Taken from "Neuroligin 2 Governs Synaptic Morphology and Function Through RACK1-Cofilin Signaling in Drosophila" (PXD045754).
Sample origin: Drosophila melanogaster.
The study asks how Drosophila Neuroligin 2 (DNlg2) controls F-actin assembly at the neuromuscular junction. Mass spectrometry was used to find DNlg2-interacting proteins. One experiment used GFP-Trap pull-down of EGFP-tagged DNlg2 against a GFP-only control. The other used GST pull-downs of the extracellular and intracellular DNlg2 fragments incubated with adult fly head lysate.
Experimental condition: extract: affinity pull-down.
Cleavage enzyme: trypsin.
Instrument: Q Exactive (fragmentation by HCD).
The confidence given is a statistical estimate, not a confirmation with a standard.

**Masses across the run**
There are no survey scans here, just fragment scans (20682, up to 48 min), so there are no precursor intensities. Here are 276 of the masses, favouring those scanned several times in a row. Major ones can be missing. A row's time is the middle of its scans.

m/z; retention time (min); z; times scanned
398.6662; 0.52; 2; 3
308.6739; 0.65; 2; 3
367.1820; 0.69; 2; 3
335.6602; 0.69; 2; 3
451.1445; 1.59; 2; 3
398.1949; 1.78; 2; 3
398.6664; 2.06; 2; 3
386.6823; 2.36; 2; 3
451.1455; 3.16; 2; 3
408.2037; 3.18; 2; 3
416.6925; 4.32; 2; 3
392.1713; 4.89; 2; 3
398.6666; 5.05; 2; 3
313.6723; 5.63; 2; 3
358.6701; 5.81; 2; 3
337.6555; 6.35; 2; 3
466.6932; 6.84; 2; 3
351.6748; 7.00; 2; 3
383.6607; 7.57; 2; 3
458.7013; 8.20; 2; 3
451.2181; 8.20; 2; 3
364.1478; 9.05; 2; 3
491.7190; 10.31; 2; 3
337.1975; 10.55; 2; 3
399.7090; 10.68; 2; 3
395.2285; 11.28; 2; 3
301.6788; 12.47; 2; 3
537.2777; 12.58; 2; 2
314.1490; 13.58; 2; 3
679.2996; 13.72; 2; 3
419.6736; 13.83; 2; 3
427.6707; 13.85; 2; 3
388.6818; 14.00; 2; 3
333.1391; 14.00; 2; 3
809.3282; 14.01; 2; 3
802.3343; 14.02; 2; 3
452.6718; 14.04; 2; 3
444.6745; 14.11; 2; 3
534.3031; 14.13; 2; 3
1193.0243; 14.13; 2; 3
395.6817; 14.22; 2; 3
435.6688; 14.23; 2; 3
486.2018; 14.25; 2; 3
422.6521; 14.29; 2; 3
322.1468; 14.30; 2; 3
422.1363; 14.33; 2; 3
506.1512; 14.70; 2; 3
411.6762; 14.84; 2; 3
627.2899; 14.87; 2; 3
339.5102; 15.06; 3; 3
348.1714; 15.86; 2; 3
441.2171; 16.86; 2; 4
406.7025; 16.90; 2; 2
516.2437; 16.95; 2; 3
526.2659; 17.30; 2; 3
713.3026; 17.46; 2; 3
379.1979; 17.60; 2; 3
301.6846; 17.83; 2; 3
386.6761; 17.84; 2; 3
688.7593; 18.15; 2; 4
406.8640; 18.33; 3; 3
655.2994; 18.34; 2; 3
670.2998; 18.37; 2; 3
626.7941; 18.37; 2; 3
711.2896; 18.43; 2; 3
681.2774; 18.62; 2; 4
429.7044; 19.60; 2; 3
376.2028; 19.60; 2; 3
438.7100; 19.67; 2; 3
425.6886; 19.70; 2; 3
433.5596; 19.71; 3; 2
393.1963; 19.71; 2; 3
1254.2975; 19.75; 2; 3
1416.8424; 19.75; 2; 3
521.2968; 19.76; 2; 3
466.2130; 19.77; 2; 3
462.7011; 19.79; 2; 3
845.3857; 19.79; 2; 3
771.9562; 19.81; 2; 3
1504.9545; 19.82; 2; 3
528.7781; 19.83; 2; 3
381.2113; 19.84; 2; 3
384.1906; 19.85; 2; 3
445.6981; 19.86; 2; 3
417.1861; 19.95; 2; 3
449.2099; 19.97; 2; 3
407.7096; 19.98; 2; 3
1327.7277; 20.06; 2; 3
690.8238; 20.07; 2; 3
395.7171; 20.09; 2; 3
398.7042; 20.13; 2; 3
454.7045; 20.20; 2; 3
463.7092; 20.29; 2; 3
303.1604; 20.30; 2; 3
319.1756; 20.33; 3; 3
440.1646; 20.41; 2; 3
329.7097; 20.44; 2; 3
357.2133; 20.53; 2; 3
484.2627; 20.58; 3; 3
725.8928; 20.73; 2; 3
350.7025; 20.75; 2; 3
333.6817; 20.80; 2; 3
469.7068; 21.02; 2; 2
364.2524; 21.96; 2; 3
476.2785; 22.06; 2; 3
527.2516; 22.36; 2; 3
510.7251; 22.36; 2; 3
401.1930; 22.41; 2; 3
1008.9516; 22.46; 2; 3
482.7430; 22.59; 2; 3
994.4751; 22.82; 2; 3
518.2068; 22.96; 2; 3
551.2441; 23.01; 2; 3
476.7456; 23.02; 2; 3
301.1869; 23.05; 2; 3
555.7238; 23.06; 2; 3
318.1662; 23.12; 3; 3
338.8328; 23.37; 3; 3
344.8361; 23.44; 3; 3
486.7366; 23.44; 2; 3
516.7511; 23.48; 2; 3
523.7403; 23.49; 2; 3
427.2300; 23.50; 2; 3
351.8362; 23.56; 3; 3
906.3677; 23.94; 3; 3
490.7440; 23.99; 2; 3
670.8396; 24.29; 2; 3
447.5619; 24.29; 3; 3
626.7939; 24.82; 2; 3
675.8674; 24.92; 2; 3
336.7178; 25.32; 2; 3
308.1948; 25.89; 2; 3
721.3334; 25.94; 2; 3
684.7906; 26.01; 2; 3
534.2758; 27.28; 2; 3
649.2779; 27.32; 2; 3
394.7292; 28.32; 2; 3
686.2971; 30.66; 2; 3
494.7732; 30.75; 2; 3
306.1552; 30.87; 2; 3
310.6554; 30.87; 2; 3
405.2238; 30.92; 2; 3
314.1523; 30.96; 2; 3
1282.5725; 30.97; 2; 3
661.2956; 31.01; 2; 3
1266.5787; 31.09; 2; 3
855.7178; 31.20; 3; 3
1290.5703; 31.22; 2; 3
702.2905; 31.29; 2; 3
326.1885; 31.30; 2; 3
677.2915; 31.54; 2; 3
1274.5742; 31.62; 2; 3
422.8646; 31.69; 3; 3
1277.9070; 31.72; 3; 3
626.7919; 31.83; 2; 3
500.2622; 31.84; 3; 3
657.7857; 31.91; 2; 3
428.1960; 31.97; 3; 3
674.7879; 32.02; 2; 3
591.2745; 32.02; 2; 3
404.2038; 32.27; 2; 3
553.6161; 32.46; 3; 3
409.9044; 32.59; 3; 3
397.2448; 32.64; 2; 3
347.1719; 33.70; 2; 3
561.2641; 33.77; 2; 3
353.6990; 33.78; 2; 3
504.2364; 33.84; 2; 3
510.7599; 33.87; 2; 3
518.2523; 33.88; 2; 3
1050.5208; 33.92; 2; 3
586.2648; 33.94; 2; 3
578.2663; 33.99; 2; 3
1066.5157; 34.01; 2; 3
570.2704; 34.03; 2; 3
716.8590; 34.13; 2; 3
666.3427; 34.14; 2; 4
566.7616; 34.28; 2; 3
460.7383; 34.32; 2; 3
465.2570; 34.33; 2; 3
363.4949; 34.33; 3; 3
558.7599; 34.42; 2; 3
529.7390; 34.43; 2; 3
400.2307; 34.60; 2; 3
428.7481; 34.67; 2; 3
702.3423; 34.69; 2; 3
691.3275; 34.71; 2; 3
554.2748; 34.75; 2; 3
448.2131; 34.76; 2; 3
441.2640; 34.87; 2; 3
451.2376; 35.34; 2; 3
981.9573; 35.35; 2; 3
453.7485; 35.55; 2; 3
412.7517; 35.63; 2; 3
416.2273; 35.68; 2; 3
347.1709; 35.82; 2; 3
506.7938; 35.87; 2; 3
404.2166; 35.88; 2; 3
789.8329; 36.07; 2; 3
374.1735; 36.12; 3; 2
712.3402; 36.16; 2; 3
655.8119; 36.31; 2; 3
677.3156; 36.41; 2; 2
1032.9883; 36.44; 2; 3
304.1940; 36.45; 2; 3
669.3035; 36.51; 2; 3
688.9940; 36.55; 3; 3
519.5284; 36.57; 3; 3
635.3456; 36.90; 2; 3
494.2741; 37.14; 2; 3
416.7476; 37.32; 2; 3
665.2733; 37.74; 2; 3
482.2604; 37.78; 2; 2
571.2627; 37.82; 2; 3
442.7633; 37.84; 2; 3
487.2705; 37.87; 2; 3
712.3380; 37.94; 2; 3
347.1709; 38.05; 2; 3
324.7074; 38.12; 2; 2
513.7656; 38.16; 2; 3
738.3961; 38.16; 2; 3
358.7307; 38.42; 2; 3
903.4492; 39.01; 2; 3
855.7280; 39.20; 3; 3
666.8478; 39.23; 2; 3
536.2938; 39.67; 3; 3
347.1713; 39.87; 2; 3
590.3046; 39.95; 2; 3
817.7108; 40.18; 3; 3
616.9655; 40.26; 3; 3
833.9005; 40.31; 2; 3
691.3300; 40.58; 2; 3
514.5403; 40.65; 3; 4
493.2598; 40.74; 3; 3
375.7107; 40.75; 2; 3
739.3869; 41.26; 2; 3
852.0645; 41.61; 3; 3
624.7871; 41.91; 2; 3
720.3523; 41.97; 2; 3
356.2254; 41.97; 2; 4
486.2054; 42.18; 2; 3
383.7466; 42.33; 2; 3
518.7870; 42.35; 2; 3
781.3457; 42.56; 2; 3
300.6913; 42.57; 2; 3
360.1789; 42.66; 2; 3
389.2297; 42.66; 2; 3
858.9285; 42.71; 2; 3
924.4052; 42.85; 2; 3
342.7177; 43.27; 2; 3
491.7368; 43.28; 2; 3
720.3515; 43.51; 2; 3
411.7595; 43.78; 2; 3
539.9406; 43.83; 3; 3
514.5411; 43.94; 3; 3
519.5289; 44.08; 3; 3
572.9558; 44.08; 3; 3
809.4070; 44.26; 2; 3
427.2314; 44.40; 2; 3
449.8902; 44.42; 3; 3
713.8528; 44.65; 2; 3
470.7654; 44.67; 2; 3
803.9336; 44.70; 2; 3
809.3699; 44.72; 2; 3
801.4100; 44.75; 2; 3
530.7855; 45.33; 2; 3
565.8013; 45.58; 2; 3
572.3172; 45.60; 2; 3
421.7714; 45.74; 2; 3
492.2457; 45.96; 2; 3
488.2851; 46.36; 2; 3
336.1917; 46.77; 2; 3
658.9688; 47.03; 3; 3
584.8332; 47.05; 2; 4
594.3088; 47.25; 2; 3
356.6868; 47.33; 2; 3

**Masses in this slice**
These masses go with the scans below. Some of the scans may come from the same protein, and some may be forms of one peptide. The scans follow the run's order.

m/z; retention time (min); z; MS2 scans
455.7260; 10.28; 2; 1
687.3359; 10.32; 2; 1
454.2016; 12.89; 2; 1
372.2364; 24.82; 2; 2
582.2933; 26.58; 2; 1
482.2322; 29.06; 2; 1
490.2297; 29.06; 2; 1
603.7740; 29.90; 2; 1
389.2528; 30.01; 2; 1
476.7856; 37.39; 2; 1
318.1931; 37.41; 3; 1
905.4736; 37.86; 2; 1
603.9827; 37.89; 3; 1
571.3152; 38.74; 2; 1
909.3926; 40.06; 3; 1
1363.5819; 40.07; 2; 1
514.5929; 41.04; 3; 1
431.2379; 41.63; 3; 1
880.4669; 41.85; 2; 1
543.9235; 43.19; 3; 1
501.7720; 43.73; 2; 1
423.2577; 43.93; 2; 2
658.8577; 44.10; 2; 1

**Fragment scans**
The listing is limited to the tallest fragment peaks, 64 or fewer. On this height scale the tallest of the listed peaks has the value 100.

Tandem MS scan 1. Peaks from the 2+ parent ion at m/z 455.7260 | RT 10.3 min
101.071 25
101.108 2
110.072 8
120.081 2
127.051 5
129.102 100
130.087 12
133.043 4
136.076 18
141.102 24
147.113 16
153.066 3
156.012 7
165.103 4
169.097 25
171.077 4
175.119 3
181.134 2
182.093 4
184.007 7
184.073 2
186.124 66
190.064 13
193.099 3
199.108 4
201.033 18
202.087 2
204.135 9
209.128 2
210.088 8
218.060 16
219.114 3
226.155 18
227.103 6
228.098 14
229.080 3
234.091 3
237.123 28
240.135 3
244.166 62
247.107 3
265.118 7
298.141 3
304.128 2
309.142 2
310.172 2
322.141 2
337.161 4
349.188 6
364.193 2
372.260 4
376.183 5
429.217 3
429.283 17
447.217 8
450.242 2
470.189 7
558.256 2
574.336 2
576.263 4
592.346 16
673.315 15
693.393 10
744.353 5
Leading candidate: GC(cam)TYGKPK
ID confidence: very high
Peaks accounted for: 101.108 [immonium K]; 129.102 [y1-18]; 130.087 [y1-17]; 133.043 [immonium C(cam)]; 136.076 [immonium Y]; 147.113 [y1]; 190.064 [a2]; 218.060 [b2]; 226.155 [y2-18]; 244.166 [y2]; 304.128 [internal TYG-18]; 322.141 [internal TYG]; 349.188 [internal YGK]; 372.260 [y3]; 429.283 [y4]; 447.217 [precursor-17(2+)]; 592.346 [y5]; 693.393 [y6]

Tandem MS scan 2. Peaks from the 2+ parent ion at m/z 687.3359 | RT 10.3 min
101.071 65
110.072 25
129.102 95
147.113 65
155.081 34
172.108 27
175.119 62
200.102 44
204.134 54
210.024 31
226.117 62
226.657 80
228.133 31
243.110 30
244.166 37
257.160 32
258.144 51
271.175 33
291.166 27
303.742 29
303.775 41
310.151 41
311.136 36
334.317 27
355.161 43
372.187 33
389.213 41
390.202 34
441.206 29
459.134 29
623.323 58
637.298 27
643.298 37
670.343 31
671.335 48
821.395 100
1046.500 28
Leading candidate: QAQPQPSTSSASGK
ID confidence: high
Peaks accounted for: 101.071 [a1]; 129.102 [y1-18]; 147.113 [y1]; 172.108 [a2]; 200.102 [b2]; 204.134 [y2]; 291.166 [y3]; 310.151 [b3-18]; 311.136 [b3-17]; 821.395 [y9]; 1046.500 [y11]

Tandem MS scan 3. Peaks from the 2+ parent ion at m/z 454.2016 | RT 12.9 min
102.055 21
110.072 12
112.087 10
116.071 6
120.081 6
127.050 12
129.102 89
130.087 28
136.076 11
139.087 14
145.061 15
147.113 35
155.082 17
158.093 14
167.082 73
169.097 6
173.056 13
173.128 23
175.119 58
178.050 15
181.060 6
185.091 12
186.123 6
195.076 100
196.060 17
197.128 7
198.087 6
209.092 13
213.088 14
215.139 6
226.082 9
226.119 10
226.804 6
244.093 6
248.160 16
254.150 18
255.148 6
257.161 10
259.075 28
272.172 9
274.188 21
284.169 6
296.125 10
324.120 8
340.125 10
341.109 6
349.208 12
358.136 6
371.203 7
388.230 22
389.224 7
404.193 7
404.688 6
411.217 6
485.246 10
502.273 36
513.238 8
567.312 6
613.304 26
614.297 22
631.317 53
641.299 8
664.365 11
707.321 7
Leading candidate: EM(ox)ENNVR
ID confidence: very high
Peaks accounted for: 102.055 [a1]; 112.087 [immonium R-17]; 158.093 [y1-17]; 175.119 [y1]; 213.088 [b2-64]; 257.161 [y2-17]; 259.075 [b2-18]; 274.188 [y2]; 340.125 [internal ENN-18]; 358.136 [internal ENN]; 371.203 [y3-17]; 388.230 [y3]; 485.246 [y4-17]; 502.273 [y4]; 613.304 [y5-18]; 631.317 [y5]

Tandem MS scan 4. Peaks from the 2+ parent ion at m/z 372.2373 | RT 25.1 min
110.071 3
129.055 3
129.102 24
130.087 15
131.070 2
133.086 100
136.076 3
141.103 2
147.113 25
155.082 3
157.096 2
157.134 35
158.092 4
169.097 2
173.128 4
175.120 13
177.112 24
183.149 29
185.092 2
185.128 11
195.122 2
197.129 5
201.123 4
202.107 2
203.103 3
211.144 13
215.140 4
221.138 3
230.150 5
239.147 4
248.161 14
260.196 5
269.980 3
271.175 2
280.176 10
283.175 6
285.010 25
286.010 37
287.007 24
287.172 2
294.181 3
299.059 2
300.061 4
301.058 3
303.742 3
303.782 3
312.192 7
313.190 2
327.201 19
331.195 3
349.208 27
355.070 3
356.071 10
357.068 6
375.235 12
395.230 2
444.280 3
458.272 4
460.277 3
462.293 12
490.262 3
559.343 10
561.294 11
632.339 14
Leading candidate: LAPITTK
ID confidence: high
Peaks accounted for: 129.102 [y1-18]; 130.087 [y1-17]; 147.113 [y1]; 157.134 [a2]; 185.128 [b2]; 230.150 [y2-18]; 248.161 [y2]; 280.176 [y5(2+)]; 294.181 [internal PIT-18]; 312.192 [internal PIT]; 331.195 [y3-18]; 349.208 [y3]; 444.280 [y4-18]; 462.293 [y4]; 559.343 [y5]

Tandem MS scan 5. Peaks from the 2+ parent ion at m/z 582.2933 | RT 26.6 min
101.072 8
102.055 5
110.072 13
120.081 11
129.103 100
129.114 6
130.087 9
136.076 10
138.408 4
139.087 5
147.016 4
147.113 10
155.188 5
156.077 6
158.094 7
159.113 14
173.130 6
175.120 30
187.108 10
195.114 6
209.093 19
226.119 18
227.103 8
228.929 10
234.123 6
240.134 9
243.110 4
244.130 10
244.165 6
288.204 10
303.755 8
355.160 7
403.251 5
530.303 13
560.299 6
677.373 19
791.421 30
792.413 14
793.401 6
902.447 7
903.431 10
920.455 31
Leading candidate: DKENFQNIR
ID confidence: very high
Peaks accounted for: 101.072 [immonium Q]; 102.055 [immonium E]; 120.081 [immonium F]; 129.114 [immonium R]; 158.094 [y1-17]; 175.120 [y1]; 226.119 [b2-18]; 227.103 [b2-17]; 243.110 [internal QN]; 244.130 [b2]; 288.204 [y2]; 355.160 [b3-18]; 530.303 [y4]; 677.373 [y5]; 791.421 [y6]; 902.447 [y7-18]; 903.431 [y7-17]; 920.455 [y7]

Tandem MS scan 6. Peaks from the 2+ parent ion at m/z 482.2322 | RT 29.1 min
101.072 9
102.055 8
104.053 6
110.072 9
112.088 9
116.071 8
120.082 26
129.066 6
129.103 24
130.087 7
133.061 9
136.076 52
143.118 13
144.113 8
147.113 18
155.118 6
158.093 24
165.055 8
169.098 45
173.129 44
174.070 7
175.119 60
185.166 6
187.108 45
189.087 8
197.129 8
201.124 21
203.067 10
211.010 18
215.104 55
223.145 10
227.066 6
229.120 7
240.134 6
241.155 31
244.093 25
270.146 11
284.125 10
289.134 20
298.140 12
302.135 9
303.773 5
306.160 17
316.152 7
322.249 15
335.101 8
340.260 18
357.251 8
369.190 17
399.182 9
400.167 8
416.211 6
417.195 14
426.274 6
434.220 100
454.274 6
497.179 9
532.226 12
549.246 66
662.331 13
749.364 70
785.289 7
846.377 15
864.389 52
Leading candidate: VDSIDQMR
ID confidence: very high
Peaks accounted for: 101.072 [immonium Q]; 104.053 [immonium M]; 112.088 [immonium R-17]; 158.093 [y1-17]; 173.129 [internal SI-28]; 175.119 [y1]; 187.108 [a2]; 201.124 [internal SI]; 203.067 [internal DS]; 215.104 [b2]; 229.120 [internal ID]; 244.093 [internal DQ]; 284.125 [b3-18]; 289.134 [y2-17]; 298.140 [internal DSI-18]; 302.135 [b3]; 306.160 [y2]; 316.152 [internal DSI]; 416.211 [y3-18]; 417.195 [y3-17]; 434.220 [y3]; 549.246 [y4]; 662.331 [y5]; 749.364 [y6]; 846.377 [y7-18]; 864.389 [y7]

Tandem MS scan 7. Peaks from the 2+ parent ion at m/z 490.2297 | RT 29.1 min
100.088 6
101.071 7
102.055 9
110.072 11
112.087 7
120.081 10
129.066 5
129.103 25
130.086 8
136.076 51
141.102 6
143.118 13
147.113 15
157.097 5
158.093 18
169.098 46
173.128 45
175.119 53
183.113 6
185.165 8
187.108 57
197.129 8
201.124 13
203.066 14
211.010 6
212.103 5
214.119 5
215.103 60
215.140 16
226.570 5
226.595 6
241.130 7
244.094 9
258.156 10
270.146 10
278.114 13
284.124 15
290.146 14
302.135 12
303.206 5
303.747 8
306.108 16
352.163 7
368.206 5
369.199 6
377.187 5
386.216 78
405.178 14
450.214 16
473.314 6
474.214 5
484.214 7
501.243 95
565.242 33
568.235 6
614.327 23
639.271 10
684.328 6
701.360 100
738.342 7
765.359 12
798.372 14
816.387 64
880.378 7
Against scan 6, this peptide measures about 16.00 Da heavier. The peaks in common include scan 6's b2, b3 and y1. Shifted by that mass: that scan's y3 to 450.214, y4 to 565.242, y6 to 765.359, y7 to 880.378.
Leading candidate: VDSIDQM(ox)R
ID confidence: very high
Peaks accounted for: 101.071 [immonium Q]; 112.087 [immonium R-17]; 158.093 [y1-17]; 175.119 [y1]; 187.108 [a2]; 215.103 [b2]; 258.156 [y2-64]; 284.124 [b3-18]; 302.135 [b3]; 386.216 [y3-64]; 450.214 [y3]; 501.243 [y4-64]; 565.242 [y4]; 614.327 [y5-64]; 701.360 [y6-64]; 765.359 [y6]; 816.387 [y7-64]; 880.378 [y7]

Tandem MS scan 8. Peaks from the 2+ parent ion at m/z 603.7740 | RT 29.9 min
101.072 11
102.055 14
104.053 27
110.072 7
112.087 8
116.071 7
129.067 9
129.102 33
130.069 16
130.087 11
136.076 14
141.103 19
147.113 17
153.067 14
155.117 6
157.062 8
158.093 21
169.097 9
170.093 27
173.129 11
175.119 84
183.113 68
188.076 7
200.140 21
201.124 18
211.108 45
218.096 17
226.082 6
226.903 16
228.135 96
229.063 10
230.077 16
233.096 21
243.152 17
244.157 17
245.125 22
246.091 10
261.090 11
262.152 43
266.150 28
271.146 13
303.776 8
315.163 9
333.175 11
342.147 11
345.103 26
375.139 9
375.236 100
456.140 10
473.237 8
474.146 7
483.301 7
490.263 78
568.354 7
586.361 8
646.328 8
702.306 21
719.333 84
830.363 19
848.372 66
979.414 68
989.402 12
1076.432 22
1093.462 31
Leading candidate: INMENDDISR
ID confidence: very high
Peaks accounted for: 102.055 [immonium E]; 104.053 [immonium M]; 112.087 [immonium R-17]; 158.093 [y1-17]; 173.129 [internal IS-28]; 175.119 [y1]; 183.113 [internal IS-18]; 200.140 [a2]; 201.124 [internal IS]; 211.108 [b2-17]; 218.096 [internal NM-28]; 228.135 [b2]; 230.077 [internal ND]; 233.096 [internal ME-28]; 245.125 [y2-17]; 246.091 [internal NM]; 261.090 [internal ME]; 262.152 [y2]; 342.147 [b3-17]; 345.103 [internal NDD]; 375.236 [y3]; 473.237 [y4-17]; 474.146 [internal ENDD]; 490.263 [y4]; 702.306 [y6-17]; 719.333 [y6]; 830.363 [y7-18]; 848.372 [y7]; 979.414 [y8]; 1076.432 [y9-17]; 1093.462 [y9]

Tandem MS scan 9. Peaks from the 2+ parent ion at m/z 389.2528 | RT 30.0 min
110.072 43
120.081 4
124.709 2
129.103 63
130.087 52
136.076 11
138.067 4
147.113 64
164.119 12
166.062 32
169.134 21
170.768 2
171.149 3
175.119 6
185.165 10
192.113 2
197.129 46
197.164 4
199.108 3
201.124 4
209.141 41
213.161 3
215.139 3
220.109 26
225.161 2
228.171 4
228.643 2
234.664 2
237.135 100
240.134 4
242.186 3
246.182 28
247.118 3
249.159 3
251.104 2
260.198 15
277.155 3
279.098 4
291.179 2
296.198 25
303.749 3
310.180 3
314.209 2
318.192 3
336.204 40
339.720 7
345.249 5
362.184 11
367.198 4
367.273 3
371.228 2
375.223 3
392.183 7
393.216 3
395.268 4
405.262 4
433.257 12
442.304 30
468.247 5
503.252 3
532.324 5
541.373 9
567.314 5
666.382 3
Leading candidate: VHVPVVK
ID confidence: very high
Peaks accounted for: 110.072 [immonium H]; 129.103 [y1-18]; 130.087 [y1-17]; 147.113 [y1]; 169.134 [internal VP-28]; 197.129 [internal VP]; 209.141 [a2]; 228.171 [y2-18]; 237.135 [b2]; 246.182 [y2]; 296.198 [internal VPV]; 318.192 [b3-18]; 336.204 [b3]; 339.720 [y6(2+)]; 345.249 [y3]; 395.268 [internal VPVV]; 405.262 [a4]; 433.257 [b4]; 442.304 [y4]; 532.324 [b5]; 541.373 [y5]

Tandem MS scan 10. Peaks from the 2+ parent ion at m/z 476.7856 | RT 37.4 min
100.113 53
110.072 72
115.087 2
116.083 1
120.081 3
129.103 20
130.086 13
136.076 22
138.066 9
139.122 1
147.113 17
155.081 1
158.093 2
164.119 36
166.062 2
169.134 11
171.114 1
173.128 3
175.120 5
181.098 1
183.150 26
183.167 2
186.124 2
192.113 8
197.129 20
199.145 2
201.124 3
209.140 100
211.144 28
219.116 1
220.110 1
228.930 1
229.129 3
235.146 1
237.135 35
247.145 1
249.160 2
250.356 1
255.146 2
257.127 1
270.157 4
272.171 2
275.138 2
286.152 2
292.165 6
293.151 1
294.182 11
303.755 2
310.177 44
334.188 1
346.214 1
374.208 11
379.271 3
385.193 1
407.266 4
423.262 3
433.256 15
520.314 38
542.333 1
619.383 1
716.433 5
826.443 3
Leading candidate: HVPVPIYK
ID confidence: very high
Peaks accounted for: 110.072 [immonium H]; 129.103 [y1-18]; 130.086 [y1-17]; 136.076 [immonium Y]; 147.113 [y1]; 169.134 [internal VP-28]; 183.150 [internal PI-28]; 197.129 [internal VP]; 209.140 [a2]; 211.144 [internal PI]; 237.135 [b2]; 292.165 [y2-18]; 293.151 [y2-17]; 294.182 [internal PVP]; 310.177 [y2]; 334.188 [b3]; 374.208 [internal PIY]; 407.266 [internal PVPI]; 423.262 [y3]; 433.256 [b4]; 520.314 [y4]; 619.383 [y5]; 716.433 [y6]

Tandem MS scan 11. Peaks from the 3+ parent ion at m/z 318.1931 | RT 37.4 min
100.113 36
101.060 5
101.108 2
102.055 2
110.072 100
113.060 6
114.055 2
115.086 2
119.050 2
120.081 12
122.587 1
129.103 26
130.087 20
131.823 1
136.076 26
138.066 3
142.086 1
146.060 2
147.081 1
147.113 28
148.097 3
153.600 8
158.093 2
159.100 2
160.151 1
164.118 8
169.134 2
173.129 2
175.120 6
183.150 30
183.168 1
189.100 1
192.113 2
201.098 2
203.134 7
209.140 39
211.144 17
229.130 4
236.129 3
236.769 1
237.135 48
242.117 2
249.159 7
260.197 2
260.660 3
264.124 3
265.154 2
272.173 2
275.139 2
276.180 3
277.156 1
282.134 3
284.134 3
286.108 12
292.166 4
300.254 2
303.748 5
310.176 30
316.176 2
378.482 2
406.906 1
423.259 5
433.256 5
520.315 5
Same neutral mass as scan 10, in a different charge state and at about the same time. The peaks in common include scan 10's b2, b4, y1, y2, y3 and y4.
Leading candidate: HVPVPIYK
ID confidence: very high
Peaks accounted for: 101.108 [immonium K]; 110.072 [immonium H]; 129.103 [y1-18]; 130.087 [y1-17]; 136.076 [immonium Y]; 147.081 [y2-17(2+)]; 147.113 [y1]; 183.150 [internal PI-28]; 209.140 [a2]; 211.144 [internal PI]; 237.135 [b2]; 249.159 [internal IY-28]; 260.660 [y4(2+)]; 277.156 [internal IY]; 292.166 [y2-18]; 310.176 [y2]; 316.176 [b3-18]; 423.259 [y3]; 433.256 [b4]; 520.315 [y4]

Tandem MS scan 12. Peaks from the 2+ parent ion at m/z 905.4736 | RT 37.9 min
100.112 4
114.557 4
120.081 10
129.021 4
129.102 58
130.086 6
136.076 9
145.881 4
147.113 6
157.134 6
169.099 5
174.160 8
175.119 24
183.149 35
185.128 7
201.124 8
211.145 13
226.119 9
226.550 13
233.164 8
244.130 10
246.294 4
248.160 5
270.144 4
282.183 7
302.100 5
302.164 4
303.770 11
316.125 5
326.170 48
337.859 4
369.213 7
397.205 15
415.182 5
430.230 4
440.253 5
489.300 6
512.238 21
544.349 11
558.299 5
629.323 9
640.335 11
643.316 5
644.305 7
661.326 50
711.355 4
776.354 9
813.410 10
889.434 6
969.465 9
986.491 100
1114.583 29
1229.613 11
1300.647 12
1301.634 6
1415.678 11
Leading candidate: IAPLDADKPLDQQTER
ID confidence: very high
Peaks accounted for: 157.134 [a2]; 169.099 [internal AP]; 175.119 [y1]; 183.149 [internal PL-28]; 185.128 [b2]; 211.145 [internal PL]; 244.130 [internal DK]; 282.183 [b3]; 302.100 [internal DAD]; 326.170 [internal PLD]; 397.205 [internal APLD]; 415.182 [internal LDAD]; 512.238 [internal PLDAD]; 643.316 [y5-18]; 644.305 [y5-17]; 661.326 [y5]; 776.354 [y6]; 813.410 [y14(2+)]; 889.434 [y7]; 969.465 [y8-17]; 986.491 [y8]; 1114.583 [y9]; 1229.613 [y10]; 1300.647 [y11]; 1415.678 [y12]

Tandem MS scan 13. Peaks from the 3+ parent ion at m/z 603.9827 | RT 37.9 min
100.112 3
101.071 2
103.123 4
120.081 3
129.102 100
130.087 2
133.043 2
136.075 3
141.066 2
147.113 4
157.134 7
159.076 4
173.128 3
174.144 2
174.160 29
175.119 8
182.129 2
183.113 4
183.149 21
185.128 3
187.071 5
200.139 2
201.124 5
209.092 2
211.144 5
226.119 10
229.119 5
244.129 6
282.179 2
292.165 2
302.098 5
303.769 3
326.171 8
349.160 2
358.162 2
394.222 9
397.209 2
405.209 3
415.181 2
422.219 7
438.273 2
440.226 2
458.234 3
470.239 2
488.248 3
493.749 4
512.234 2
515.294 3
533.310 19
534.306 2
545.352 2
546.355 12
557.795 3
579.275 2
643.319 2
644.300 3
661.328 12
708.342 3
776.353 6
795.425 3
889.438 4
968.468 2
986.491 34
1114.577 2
Same neutral mass as scan 12, in a different charge state and at about the same time. The peaks in common include that scan's b2, b3, y1, y5, y6, y7, y8 and y9.
Leading candidate: IAPLDADKPLDQQTER
ID confidence: very high
Peaks accounted for: 101.071 [immonium Q]; 157.134 [a2]; 175.119 [y1]; 185.128 [b2]; 282.179 [b3]; 302.098 [internal DAD]; 326.171 [internal PLD]; 397.209 [internal APLD]; 405.209 [y3]; 415.181 [internal LDAD]; 493.749 [y8(2+)]; 512.234 [internal PLDAD]; 557.795 [y9(2+)]; 643.319 [y5-18]; 644.300 [y5-17]; 661.328 [y5]; 708.342 [y12(2+)]; 776.353 [y6]; 889.438 [y7]; 986.491 [y8]; 1114.577 [y9]

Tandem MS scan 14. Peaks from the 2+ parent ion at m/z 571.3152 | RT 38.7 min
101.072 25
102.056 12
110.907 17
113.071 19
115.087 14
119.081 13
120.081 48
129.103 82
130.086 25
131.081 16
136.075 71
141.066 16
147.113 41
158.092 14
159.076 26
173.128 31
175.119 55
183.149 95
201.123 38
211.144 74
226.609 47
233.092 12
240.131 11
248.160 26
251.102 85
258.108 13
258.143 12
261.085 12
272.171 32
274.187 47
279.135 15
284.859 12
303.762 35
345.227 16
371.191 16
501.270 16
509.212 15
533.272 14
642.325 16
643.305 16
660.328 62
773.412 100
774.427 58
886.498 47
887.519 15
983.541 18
Leading candidate: GTPLIQEEVR
ID confidence: very high
Peaks accounted for: 101.072 [immonium Q]; 102.056 [immonium E]; 131.081 [a2]; 141.066 [b2-18]; 158.092 [y1-17]; 159.076 [b2]; 175.119 [y1]; 274.187 [y2]; 371.191 [internal IQE]; 642.325 [y5-18]; 643.305 [y5-17]; 660.328 [y5]; 773.412 [y6]; 886.498 [y7]; 983.541 [y8]

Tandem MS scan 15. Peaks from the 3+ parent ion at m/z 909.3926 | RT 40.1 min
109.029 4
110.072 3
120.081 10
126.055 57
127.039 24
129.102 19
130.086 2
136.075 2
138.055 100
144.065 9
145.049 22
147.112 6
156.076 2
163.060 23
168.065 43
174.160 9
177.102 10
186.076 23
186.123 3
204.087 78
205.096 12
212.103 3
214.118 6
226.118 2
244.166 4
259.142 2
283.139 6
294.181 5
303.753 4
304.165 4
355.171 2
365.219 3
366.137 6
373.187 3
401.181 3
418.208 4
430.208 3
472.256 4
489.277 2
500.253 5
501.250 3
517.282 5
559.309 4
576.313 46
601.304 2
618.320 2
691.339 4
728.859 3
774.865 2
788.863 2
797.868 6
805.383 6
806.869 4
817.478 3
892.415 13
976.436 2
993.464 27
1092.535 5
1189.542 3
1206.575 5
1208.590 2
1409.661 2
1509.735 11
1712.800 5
Leading candidate: GFVN(HexNAc2Hex5)VTSNDPNAFK
ID confidence: high
Peaks accounted for: 120.081 [immonium F]; 129.102 [y1-18]; 130.086 [y1-17]; 138.055 [ox HexNAc fragment]; 144.065 [ox HexNAc fragment]; 147.112 [y1]; 168.065 [ox HexNAc-2H2O]; 177.102 [a2]; 186.076 [ox HexNAc-H2O]; 186.123 [internal VN-28]; 204.087 [ox HexNAc]; 205.096 [b2]; 212.103 [internal PN]; 214.118 [internal VN]; 283.139 [internal PNA]; 294.181 [y2]; 304.165 [b3]; 365.219 [y3]; 366.137 [ox HexHexNAc]; 401.181 [b4-17]; 418.208 [b4]; 430.208 [internal PNAF]; 500.253 [b5-17]; 576.313 [y5]; 618.320 [b6]; 691.339 [y6]; 805.383 [y7]; 892.415 [y8]; 976.436 [y9-17]; 993.464 [y9]; 1092.535 [y10]; 1189.542 [y11-17]; 1206.575 [y11]; 1509.735 [Y0]; 1712.800 [Y1]

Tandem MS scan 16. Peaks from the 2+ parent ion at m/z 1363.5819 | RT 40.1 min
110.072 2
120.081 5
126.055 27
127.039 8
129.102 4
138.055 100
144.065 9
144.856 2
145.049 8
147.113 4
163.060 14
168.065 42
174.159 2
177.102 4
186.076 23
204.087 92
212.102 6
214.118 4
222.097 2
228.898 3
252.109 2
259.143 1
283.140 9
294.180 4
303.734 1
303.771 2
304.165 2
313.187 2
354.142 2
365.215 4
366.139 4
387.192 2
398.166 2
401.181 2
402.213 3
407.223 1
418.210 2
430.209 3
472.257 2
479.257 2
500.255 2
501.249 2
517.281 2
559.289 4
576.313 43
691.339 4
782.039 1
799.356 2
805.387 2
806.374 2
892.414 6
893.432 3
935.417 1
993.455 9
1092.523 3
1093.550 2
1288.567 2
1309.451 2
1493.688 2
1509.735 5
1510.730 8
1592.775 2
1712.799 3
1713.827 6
Leading candidate: GFVN(HexNAc2Hex5)VTSNDPNAFK
ID confidence: high
Peaks accounted for: 120.081 [immonium F]; 129.102 [y1-18]; 138.055 [ox HexNAc fragment]; 144.065 [ox HexNAc fragment]; 147.113 [y1]; 168.065 [ox HexNAc-2H2O]; 177.102 [a2]; 186.076 [ox HexNAc-H2O]; 204.087 [ox HexNAc]; 212.102 [internal PN]; 214.118 [internal VN]; 283.140 [internal PNA]; 294.180 [y2]; 304.165 [b3]; 313.187 [internal VNV]; 365.215 [y3]; 366.139 [ox HexHexNAc]; 398.166 [internal DPNA]; 401.181 [b4-17]; 418.210 [b4]; 430.209 [internal PNAF]; 479.257 [y4]; 500.255 [b5-17]; 517.281 [b5]; 559.289 [y5-17]; 576.313 [y5]; 691.339 [y6]; 805.387 [y7]; 892.414 [y8]; 993.455 [y9]; 1092.523 [y10]; 1509.735 [Y0]; 1510.730 [Y0 13C]; 1712.799 [Y1]

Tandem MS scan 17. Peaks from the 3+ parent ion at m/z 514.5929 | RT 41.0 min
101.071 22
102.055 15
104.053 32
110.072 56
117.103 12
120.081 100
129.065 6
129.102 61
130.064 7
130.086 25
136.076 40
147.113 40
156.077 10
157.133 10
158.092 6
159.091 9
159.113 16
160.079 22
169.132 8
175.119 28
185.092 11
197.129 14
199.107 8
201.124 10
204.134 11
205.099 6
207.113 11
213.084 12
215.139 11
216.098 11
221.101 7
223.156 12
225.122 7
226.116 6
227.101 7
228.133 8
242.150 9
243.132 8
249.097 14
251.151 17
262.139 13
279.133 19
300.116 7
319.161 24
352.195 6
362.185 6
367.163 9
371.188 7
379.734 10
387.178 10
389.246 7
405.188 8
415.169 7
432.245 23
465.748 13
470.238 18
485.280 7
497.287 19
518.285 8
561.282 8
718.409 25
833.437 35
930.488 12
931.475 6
Leading candidate: MTQHLEQLELGDK
ID confidence: very high
Peaks accounted for: 101.071 [immonium Q]; 102.055 [immonium E]; 104.053 [immonium M]; 110.072 [immonium H]; 129.102 [y1-18]; 130.086 [y1-17]; 147.113 [y1]; 205.099 [a2]; 262.139 [y2]; 319.161 [y3]; 432.245 [y4]; 561.282 [y5]; 931.475 [y8]

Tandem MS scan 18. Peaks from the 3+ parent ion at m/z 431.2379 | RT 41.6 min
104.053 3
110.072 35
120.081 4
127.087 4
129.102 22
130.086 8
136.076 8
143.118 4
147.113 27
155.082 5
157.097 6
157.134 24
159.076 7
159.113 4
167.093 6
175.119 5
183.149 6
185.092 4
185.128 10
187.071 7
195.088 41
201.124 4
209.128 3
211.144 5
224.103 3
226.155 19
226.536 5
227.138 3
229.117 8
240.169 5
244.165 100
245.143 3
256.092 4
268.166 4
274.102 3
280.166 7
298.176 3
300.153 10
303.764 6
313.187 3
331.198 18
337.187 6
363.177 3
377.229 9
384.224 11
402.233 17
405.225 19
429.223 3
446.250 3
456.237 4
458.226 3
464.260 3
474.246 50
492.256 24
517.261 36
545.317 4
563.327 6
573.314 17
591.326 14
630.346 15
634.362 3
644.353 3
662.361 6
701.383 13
Leading candidate: HGPLSVAIDASPK
ID confidence: very high
Peaks accounted for: 110.072 [immonium H]; 127.087 [internal GP-28]; 129.102 [y1-18]; 130.086 [y1-17]; 147.113 [y1]; 155.082 [internal GP]; 157.097 [y3-18(2+)]; 157.134 [internal AI-28]; 159.076 [internal AS]; 167.093 [a2]; 183.149 [internal PL-28]; 185.092 [internal SP]; 185.128 [internal AI]; 187.071 [internal DA]; 195.088 [b2]; 201.124 [internal LS]; 211.144 [internal PL]; 226.155 [y2-18]; 227.138 [y2-17]; 229.117 [internal ID]; 244.165 [y2]; 256.092 [internal DAS-18]; 268.166 [internal GPL]; 274.102 [internal DAS]; 280.166 [internal PLS-18]; 298.176 [internal PLS]; 300.153 [internal AID]; 313.187 [y3-18]; 331.198 [y3]; 377.229 [a4]; 384.224 [y4-18]; 402.233 [y4]; 405.225 [b4]; 464.260 [a5]; 474.246 [b5-18]; 492.256 [b5]; 517.261 [y5]; 563.327 [a6]; 573.314 [b6-18]; 591.326 [b6]; 630.346 [y6]; 634.362 [a7]; 644.353 [b7-18]; 662.361 [b7]; 701.383 [y7]

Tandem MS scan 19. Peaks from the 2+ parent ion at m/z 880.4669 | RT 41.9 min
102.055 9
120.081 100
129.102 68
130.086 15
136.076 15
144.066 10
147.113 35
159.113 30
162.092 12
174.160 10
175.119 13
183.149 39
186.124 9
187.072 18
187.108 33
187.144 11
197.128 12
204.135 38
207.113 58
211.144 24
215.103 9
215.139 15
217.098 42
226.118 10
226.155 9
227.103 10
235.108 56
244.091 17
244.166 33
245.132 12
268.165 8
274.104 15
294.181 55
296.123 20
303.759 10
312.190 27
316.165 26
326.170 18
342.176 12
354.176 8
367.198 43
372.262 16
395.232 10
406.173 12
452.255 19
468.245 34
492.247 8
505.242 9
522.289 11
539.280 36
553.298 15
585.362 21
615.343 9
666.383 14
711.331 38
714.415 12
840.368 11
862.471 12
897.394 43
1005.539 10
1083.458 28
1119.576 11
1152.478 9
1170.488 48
Leading candidate: DTPLTLNYQVQDKPK
ID confidence: high
Peaks accounted for: 129.102 [y1-18]; 130.086 [y1-17]; 136.076 [immonium Y]; 147.113 [y1]; 226.155 [y2-18]; 244.166 [y2]; 296.123 [b3-18]; 372.262 [y3]; 615.343 [y5]; 714.415 [y6]; 1005.539 [y8]; 1119.576 [y9]

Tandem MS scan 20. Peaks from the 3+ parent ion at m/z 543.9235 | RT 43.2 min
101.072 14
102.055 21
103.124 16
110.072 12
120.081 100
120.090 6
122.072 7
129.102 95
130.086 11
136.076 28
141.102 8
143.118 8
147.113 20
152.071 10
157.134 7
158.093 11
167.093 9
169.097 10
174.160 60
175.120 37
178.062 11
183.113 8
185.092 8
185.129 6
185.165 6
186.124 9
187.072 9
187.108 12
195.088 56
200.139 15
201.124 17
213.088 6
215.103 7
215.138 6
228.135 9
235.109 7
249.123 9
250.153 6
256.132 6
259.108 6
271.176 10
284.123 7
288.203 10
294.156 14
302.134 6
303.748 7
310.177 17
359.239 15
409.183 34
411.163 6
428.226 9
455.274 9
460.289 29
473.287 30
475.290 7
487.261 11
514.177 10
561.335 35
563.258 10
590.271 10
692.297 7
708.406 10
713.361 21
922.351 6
Leading candidate: GHVDPGEDDFTTALR
ID confidence: very high
Peaks accounted for: 102.055 [immonium E]; 110.072 [immonium H]; 120.081 [immonium F]; 158.093 [y1-17]; 167.093 [a2]; 175.120 [y1]; 195.088 [b2]; 271.176 [y2-17]; 284.123 [internal PGE]; 288.203 [y2]; 294.156 [b3]; 359.239 [y3]; 409.183 [b4]; 460.289 [y4]; 514.177 [internal PGEDD]; 561.335 [y5]; 563.258 [b6]; 692.297 [b7]; 708.406 [y6]; 922.351 [b9]

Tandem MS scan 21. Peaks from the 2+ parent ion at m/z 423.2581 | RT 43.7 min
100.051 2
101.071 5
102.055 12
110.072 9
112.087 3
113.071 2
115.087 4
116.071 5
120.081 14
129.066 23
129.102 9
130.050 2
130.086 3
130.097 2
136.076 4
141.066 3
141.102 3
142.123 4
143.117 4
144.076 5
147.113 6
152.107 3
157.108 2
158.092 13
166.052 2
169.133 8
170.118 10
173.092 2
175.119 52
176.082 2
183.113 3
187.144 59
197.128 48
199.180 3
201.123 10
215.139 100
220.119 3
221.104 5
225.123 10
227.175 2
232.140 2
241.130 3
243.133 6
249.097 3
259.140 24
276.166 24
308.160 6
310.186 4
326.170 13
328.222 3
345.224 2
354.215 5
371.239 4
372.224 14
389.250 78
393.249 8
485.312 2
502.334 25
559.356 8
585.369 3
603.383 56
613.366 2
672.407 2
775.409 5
Leading candidate: EITILTR
ID confidence: very high
Peaks accounted for: 102.055 [a1]; 112.087 [immonium R-17]; 157.108 [y1-18]; 158.092 [y1-17]; 175.119 [y1]; 199.180 [internal IL-28]; 215.139 [a2]; 225.123 [b2-18]; 227.175 [internal IL]; 243.133 [b2]; 259.140 [y2-17]; 276.166 [y2]; 326.170 [b3-18]; 328.222 [internal ITI]; 371.239 [y3-18]; 372.224 [y3-17]; 389.250 [y3]; 485.312 [y4-17]; 502.334 [y4]; 585.369 [y5-18]; 603.383 [y5]

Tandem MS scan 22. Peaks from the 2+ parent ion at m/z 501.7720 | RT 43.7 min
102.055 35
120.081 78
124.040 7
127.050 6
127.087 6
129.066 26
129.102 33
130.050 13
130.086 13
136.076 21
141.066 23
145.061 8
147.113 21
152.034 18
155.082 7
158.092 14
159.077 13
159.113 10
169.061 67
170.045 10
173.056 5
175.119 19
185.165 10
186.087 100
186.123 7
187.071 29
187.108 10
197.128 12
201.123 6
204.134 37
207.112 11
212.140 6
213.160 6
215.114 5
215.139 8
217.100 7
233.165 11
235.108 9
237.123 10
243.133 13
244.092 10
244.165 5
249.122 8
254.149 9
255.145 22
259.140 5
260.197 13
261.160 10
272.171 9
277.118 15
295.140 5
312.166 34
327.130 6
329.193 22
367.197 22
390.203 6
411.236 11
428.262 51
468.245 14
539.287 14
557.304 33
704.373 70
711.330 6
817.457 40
Leading candidate: GQIFEVGPR
ID confidence: very high
Peaks accounted for: 102.055 [immonium E]; 120.081 [immonium F]; 127.087 [internal GP-28]; 155.082 [internal GP]; 158.092 [a2]; 169.061 [b2-17]; 175.119 [y1]; 186.087 [b2]; 233.165 [internal IF-28]; 249.122 [internal FE-28]; 254.149 [internal VGP]; 255.145 [y2-17]; 261.160 [internal IF]; 272.171 [y2]; 277.118 [internal FE]; 312.166 [y3-17]; 329.193 [y3]; 390.203 [internal IFE]; 411.236 [y4-17]; 428.262 [y4]; 557.304 [y5]; 704.373 [y6]; 817.457 [y7]
Apparently also in the isolation window: FSVSGEGEGDATYGK, charge 3, m/z 501.89; its peaks: 147.113 [y1]; 204.134 [y2]; 235.108 [b2]; 367.197 [y3]; 468.245 [y4]; 539.287 [y5]; 711.330 [y7]

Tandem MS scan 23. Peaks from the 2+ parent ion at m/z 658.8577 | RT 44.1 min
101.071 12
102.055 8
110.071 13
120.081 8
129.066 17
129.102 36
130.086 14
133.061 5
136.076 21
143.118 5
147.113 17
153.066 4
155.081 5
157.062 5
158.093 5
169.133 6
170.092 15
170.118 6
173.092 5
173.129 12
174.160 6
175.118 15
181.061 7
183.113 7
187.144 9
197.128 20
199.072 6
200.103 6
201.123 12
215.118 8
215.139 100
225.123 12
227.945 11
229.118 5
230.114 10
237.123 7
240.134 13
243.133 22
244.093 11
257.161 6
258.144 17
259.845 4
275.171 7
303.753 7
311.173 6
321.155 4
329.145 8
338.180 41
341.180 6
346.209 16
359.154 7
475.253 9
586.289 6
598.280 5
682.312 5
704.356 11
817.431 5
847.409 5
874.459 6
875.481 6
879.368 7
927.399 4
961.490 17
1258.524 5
Leading candidate: EILSGLTQEAQK
ID confidence: very high
Peaks accounted for: 101.071 [immonium Q]; 102.055 [a1]; 129.102 [y1-18]; 130.086 [y1-17]; 147.113 [y1]; 215.139 [a2]; 225.123 [b2-18]; 243.133 [b2]; 257.161 [y2-18]; 258.144 [y2-17]; 275.171 [y2]; 329.145 [internal QEA]; 346.209 [y3]; 359.154 [internal TQE]; 475.253 [y4]; 586.289 [y5-17]; 704.356 [y6]; 817.431 [y7]; 874.459 [y8]; 961.490 [y9]

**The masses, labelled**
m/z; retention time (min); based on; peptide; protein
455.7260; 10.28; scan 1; GC(cam)TYGKPK; RpL15
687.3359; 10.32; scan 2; QAQPQPSTSSASGK; poe
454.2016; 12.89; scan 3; EM(ox)ENNVR; eEF1beta
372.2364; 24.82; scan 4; LAPITTK; CtsK1
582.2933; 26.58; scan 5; DKENFQNIR; nrv1
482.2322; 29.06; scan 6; VDSIDQMR; rl
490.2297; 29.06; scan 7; VDSIDQM(ox)R; rl
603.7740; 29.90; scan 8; INMENDDISR; rl
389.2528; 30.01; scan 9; VHVPVVK; MIP13653p (A1Z7G2)
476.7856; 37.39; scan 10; HVPVPIYK; MIP13653p (A1Z7G2)
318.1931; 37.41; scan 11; HVPVPIYK; MIP13653p (A1Z7G2)
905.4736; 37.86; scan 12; IAPLDADKPLDQQTER; Imp
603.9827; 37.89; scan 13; IAPLDADKPLDQQTER; Imp
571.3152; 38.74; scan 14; GTPLIQEEVR; poe
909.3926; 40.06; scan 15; GFVN(HexNAc2Hex5)VTSNDPNAFK; CtsK1
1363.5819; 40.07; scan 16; GFVN(HexNAc2Hex5)VTSNDPNAFK; CtsK1
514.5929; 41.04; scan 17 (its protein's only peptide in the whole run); MTQHLEQLELGDK; NADH-cytochrome b5 reductase (X2JGK6) (rests on one peptide)
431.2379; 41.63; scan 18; HGPLSVAIDASPK; CtsK1
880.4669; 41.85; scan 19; DTPLTLNYQVQDKPK; Bis(5'-nucleosyl)-tetraphosphatase [asymmetrical] (Q4V6G5)
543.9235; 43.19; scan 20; GHVDPGEDDFTTALR; Bis(5'-nucleosyl)-tetraphosphatase [asymmetrical] (Q4V6G5)
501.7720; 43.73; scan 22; GQIFEVGPR; rl
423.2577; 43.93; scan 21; EITILTR; rl
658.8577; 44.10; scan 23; EILSGLTQEAQK; poe

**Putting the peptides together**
- Scans 2, 14 and 23: 3 peptides of Protein purity of essence (poe, Q9VLT5). These scans cover residues 1367-1378, 3489-3502 and 4033-4042 of its 5322 residues.
- Scans 4, 15, 16 and 18: 3 peptides of 26-29kD-proteinase (CtsK1, Q9V3U6). These scans cover residues 83-89, 442-455 and 461-473 of its 549 residues.
- Scans 6, 7, 8, 21 and 22: 4 peptides of Mitogen-activated protein kinase ERK-A (rl, P40417). These scans cover residues 29-37, 84-90, 105-112 and 344-353 of its 376 residues.
- Scans 9, 10 and 11: 2 peptides of MIP13653p (Dmel\CG14752, A1Z7G2). These scans cover residues 50-64 of its 112 residues.
- Scans 19 and 20: 2 peptides of Bis(5'-nucleosyl)-tetraphosphatase [asymmetrical] (CG31713, Q4V6G5). These scans cover residues 52-66 and 84-98 of its 158 residues.